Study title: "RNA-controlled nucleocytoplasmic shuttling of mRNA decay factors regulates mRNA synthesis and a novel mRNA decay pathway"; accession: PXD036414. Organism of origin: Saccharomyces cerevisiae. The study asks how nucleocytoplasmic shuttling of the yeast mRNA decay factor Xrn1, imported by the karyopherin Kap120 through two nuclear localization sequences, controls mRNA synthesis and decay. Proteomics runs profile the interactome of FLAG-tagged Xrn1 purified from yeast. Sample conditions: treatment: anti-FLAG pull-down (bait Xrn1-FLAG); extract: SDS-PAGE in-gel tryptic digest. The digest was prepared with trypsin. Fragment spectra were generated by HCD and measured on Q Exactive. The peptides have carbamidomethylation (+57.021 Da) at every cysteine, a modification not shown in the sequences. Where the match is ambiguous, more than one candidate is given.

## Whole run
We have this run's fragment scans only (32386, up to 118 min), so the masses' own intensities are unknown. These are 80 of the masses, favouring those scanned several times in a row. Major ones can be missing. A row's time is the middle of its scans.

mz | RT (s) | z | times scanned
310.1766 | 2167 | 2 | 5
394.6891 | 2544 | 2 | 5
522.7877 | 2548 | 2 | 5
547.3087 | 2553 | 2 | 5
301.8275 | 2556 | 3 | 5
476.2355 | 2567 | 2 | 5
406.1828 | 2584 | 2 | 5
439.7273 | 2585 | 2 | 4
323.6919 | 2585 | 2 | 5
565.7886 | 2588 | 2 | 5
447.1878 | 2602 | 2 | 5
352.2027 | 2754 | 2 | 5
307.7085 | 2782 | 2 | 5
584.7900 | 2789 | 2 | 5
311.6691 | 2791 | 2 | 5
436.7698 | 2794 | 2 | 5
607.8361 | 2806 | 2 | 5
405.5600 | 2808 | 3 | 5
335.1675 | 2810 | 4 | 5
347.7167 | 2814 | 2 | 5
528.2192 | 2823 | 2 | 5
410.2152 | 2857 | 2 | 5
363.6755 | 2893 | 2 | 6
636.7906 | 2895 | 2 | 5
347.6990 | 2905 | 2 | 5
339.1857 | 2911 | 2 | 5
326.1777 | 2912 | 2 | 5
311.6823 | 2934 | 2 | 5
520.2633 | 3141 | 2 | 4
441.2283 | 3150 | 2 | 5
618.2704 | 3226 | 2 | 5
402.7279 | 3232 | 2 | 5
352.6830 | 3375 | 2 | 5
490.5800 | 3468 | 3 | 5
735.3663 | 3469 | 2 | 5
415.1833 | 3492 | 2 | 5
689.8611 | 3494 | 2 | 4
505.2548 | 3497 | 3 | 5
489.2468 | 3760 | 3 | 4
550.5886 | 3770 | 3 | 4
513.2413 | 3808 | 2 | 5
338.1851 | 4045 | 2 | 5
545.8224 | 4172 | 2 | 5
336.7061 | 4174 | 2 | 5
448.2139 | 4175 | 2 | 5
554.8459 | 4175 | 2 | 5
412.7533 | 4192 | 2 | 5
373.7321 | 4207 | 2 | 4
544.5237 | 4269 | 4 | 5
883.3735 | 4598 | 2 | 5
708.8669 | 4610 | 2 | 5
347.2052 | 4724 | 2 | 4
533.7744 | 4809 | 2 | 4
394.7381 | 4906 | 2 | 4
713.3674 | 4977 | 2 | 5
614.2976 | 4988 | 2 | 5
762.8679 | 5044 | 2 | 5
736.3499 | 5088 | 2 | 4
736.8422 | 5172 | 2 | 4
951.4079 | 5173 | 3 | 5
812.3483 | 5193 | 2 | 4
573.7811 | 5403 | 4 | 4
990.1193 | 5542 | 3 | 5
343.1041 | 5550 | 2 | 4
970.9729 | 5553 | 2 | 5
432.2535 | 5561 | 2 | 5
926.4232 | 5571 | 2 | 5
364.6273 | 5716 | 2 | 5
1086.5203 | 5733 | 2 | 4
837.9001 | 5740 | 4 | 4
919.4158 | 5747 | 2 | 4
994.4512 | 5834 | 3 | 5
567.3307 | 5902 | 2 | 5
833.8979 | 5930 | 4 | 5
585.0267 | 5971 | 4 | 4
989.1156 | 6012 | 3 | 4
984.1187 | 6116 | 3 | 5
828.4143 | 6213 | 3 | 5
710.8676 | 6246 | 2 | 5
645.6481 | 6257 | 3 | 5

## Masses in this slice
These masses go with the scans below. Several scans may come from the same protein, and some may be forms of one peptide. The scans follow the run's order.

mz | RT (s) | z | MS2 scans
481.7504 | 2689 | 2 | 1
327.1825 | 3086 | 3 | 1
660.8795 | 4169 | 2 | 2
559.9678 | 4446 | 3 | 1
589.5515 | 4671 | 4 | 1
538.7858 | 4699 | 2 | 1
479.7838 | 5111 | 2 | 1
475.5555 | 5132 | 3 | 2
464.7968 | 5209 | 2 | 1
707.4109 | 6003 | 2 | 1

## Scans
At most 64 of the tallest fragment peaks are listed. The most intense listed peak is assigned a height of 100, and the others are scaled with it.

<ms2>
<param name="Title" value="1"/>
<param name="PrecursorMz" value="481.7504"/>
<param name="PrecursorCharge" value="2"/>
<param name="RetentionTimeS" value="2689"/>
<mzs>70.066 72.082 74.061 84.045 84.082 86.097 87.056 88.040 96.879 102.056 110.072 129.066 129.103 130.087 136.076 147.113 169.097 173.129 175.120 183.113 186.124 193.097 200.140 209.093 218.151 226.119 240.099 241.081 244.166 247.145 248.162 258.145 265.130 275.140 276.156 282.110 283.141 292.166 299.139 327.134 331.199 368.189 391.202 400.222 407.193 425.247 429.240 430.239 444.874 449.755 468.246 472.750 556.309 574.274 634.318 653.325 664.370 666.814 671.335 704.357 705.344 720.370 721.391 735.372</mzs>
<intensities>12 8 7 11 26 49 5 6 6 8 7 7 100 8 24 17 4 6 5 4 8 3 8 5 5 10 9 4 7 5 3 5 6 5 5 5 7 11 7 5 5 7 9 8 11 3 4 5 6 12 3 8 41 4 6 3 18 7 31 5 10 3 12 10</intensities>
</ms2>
Assignments:
  70.066 imm(P)
  84.045 imm(Q-17)
  84.082 imm(K-17)
  88.040 imm(D)
  129.103 y1-18
  130.087 y1-17
  136.076 imm(Y)
  147.113 y1
  244.166 y2
  275.140 b2-17
  292.166 b2
  331.199 y3
  400.222 y7^2
  407.193 b3
  472.750 precursor-18^2
  556.309 y5
  653.325 y6-18
  671.335 y6
Interpretation: YKDPQSPK
Est. probability: 0.99

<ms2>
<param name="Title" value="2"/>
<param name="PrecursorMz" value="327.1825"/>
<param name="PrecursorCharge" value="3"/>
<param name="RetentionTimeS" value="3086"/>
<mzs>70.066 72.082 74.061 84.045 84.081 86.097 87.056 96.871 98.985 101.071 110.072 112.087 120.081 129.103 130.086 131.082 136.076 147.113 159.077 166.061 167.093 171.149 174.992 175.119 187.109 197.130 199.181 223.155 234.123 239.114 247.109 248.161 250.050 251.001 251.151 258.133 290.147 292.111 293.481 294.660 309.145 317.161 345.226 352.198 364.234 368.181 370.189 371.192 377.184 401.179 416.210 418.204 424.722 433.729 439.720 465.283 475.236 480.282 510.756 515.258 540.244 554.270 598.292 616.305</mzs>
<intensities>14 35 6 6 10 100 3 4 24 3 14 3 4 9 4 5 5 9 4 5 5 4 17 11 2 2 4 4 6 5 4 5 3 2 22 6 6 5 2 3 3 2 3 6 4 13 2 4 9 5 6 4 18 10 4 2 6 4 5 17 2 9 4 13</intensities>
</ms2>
Assignments:
  70.066 imm(P)
  74.061 imm(T)
  84.045 imm(Q-17)
  86.097 imm(L/I)
  101.071 imm(Q)
  110.072 imm(H)
  112.087 imm(R-17)
  175.119 y1
  199.181 a2
  223.155 LH-28 internal
  239.114 HT internal
  251.151 LH internal
  258.133 y4^2
  290.147 y2
  352.198 LHT internal
  364.234 b3
  368.181 y6-18^2
  377.184 y6^2
  401.179 y3-17
  418.204 y3
  424.722 y7-18^2
  433.729 y7^2
  465.283 b4
  515.258 y4
  598.292 y5-18
  616.305 y5
Interpretation: LLHTPQDR
Est. probability: 0.99

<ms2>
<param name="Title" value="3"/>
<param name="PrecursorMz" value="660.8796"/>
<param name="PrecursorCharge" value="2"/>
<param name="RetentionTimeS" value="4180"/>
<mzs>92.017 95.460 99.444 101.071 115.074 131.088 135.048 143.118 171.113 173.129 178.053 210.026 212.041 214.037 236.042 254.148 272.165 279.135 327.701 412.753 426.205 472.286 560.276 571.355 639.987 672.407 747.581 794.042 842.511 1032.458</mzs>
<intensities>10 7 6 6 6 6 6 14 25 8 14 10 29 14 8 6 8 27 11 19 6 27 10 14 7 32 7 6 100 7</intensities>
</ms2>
Assignments: none made
Interpretation: no reliable match

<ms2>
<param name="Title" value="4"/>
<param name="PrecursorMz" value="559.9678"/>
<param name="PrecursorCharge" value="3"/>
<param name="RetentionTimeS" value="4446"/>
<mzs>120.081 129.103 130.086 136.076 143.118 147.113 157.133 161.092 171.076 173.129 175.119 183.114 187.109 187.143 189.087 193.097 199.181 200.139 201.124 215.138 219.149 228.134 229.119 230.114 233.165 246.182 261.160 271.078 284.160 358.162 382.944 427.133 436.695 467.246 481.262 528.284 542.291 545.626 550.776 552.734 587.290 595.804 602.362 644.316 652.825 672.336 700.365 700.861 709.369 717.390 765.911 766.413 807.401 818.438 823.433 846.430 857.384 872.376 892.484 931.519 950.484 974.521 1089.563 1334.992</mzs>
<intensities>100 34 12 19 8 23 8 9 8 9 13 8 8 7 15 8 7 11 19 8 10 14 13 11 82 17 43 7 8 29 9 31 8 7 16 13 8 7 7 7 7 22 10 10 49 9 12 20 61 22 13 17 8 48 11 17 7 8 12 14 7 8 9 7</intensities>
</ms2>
Assignments:
  120.081 imm(F)
  129.103 y1-18
  130.086 y1-17
  147.113 y1
  173.129 y3^2
  200.139 IN-28 internal
  228.134 IN internal
  233.165 a2
  246.182 y2
  261.160 b2
  587.290 y11-17^2
  595.804 y11^2
  644.316 y12-17^2
  652.825 y12^2
  700.365 y13-18^2
  700.861 y13-17^2
  709.369 y13^2
  765.911 y14^2
  766.413 y14^2 M+1
  846.430 y8
  974.521 y9
  1089.563 y10
Interpretation: FLINTDKDNTNGVVK
Est. probability: 0.99

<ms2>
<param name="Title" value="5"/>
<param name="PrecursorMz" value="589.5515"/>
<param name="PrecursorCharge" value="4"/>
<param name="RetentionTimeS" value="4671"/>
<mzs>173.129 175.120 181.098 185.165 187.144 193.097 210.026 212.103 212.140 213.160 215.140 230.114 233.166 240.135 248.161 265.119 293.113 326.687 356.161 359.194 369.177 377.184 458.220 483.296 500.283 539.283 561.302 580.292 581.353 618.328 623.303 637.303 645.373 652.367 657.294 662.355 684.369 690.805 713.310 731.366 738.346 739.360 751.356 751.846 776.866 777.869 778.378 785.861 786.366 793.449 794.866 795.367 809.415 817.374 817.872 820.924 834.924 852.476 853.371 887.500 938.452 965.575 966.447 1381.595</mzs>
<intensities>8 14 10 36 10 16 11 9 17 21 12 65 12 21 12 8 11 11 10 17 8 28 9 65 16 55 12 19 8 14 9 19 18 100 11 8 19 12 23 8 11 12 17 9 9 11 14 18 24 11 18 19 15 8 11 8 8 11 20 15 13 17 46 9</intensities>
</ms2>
Assignments:
  240.135 b3-18
  248.161 y2
  326.687 y5^2
  359.194 b4
  539.283 y4
  652.367 y5
  751.356 b14^2
  785.861 b15-18^2
  786.366 b15-18^2 M+1
  794.866 b15^2
  795.367 b15^2 M+1
  852.476 y7
Interpretation: GSITAAEDKHEFSQSIIYQTK isolated at M+2
Est. probability: 0.90

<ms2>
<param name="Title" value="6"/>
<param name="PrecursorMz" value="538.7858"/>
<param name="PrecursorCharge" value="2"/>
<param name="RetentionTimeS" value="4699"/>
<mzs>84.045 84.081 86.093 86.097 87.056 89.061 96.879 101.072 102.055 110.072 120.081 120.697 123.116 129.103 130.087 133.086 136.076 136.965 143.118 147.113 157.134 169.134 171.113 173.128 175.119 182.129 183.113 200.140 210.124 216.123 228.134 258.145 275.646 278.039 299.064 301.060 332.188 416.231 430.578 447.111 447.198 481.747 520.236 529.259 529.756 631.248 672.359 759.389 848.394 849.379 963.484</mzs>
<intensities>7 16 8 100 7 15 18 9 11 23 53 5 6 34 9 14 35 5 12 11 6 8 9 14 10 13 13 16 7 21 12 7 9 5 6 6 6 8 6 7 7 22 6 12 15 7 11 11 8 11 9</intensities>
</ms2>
Assignments:
  84.045 imm(E-18)
  84.081 imm(K-17)
  86.097 imm(L/I)
  102.055 imm(E)
  120.081 imm(F)
  129.103 y1-18
  130.087 y1-17
  143.118 a2
  147.113 y1
  171.113 b2
  258.145 y2-18
  520.236 b5
  672.359 y6
  759.389 y7
  963.484 y9
Interpretation: LGFSDAPIEK
Est. probability: 0.99

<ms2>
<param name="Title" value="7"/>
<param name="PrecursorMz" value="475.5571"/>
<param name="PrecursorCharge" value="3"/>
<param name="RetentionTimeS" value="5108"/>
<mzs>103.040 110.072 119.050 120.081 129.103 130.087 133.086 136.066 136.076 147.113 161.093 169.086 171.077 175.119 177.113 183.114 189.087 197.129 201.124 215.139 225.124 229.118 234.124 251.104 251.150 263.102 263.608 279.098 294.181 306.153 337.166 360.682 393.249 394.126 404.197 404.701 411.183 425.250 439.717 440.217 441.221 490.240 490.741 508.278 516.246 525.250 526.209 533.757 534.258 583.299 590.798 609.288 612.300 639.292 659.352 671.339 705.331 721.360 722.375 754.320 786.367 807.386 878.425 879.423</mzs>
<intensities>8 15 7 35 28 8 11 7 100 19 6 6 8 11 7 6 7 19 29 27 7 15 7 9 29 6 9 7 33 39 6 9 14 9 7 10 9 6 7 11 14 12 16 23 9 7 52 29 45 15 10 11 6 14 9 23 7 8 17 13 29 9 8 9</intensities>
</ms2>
Assignments:
  110.072 imm(H)
  120.081 imm(F)
  129.103 y1-18
  130.087 y1-17
  136.076 imm(Y)
  147.113 y1
  197.129 y3^2
  201.124 DI-28 internal
  229.118 DI internal
  251.104 DY-28 internal
  251.150 b2
  263.608 b4^2
  279.098 DY internal
  294.181 y2
  393.249 y3
  394.126 DYD internal
  411.183 b3
  441.221 y7-18^2
  508.278 y4
  526.209 b4
  639.292 b5
  671.339 y5
  754.320 b6
  786.367 y6
Interpretation: LHCDIDYDVFK
Est. probability: 0.99

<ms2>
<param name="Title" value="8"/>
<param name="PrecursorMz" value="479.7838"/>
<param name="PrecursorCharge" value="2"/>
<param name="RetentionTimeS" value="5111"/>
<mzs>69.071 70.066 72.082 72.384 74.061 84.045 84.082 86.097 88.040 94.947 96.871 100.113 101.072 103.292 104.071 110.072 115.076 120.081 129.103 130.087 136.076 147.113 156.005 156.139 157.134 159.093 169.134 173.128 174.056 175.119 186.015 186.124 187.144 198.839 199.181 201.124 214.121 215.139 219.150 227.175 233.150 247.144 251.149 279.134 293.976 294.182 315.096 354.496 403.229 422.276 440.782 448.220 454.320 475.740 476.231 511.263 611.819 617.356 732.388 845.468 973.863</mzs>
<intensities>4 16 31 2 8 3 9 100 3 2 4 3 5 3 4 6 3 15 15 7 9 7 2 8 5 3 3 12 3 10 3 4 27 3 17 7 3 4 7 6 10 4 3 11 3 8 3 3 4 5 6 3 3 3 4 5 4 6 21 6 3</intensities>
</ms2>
Assignments:
  74.061 imm(T)
  86.097 imm(L/I)
  88.040 imm(D)
  175.119 y1
  199.181 a2
  227.175 b2
  403.229 y3
  617.356 y5
  732.388 y6
  845.468 y7
Interpretation: ILDTILDR
Est. probability: 0.98

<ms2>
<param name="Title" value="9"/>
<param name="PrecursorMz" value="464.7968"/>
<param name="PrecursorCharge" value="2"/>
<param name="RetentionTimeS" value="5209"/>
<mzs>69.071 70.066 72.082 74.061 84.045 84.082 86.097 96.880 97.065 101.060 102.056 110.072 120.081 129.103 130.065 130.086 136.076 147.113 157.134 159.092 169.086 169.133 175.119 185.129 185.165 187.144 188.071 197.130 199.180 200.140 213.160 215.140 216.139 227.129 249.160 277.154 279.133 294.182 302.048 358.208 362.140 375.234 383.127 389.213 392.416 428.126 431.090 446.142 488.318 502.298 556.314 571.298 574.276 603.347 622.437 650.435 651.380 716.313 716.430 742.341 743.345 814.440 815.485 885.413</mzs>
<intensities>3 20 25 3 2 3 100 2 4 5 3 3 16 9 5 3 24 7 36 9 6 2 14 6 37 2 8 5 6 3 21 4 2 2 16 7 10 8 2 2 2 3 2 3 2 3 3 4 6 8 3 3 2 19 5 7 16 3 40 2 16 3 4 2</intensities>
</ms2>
Assignments:
  72.082 imm(V)
  74.061 imm(T)
  86.097 imm(L/I)
  175.119 y1
  185.165 a2
  187.144 LT-28 internal
  197.130 LT-18 internal
  213.160 b2
  215.140 LT internal
  389.213 y3
  502.298 y4
  603.347 y5
  716.430 y6
Interpretation: IVLTLVDR
Est. probability: 0.99

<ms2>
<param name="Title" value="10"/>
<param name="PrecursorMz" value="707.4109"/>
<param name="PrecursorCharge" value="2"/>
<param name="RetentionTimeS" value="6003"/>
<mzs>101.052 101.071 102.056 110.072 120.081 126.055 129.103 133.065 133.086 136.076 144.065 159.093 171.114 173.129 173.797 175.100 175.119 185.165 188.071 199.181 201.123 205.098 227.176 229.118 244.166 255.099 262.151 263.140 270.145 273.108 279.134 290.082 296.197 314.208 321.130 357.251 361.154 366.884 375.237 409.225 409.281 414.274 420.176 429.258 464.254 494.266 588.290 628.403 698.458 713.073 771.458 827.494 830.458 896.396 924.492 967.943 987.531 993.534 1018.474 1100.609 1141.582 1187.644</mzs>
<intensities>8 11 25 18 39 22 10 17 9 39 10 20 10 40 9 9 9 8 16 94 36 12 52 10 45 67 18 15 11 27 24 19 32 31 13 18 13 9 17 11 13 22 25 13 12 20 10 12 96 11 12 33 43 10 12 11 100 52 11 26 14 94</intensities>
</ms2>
Assignments:
  102.056 imm(E)
  173.129 LS-28 internal
  175.119 y1
  199.181 a2
  201.123 LS internal
  227.176 b2
  262.151 y2
  290.082 CE internal
  296.197 b3-18
  314.208 b3
  361.154 SIC internal
  375.237 y3
  409.281 b4-18
  494.266 y8^2
  698.458 y6
  827.494 y7
  987.531 y8
  1100.609 y9
  1187.644 y10
Interpretation: LLSICEPLIISR
Est. probability: 0.99

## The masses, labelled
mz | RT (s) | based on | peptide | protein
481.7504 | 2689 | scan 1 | YKDPQSPK | PIL1
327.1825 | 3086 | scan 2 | LLHTPQDR | SST2
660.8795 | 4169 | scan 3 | unknown | -
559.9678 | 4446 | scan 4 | FLINTDKDNTNGVVK | MAK21
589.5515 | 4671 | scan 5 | GSITAAEDKHEFSQSIIYQTK isolated at M+2 | PDR5
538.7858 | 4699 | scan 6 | LGFSDAPIEK | DNF3
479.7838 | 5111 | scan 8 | ILDTILDR | DNF3
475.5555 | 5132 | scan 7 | LHCDIDYDVFK | KTR1
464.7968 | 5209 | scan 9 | IVLTLVDR | VPS35
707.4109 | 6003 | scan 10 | LLSICEPLIISR | VPS35

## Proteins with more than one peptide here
- Scans 6 and 8: 2 peptides of Probable phospholipid-transporting ATPase DNF3 (DNF3, Q12674). These scans cover residues 88-95 and 637-646 of its 1656 residues.
- Scans 9 and 10: 2 peptides of Vacuolar protein sorting-associated protein 35 (VPS35, P34110). These scans cover residues 279-286 and 486-497 of its 944 residues.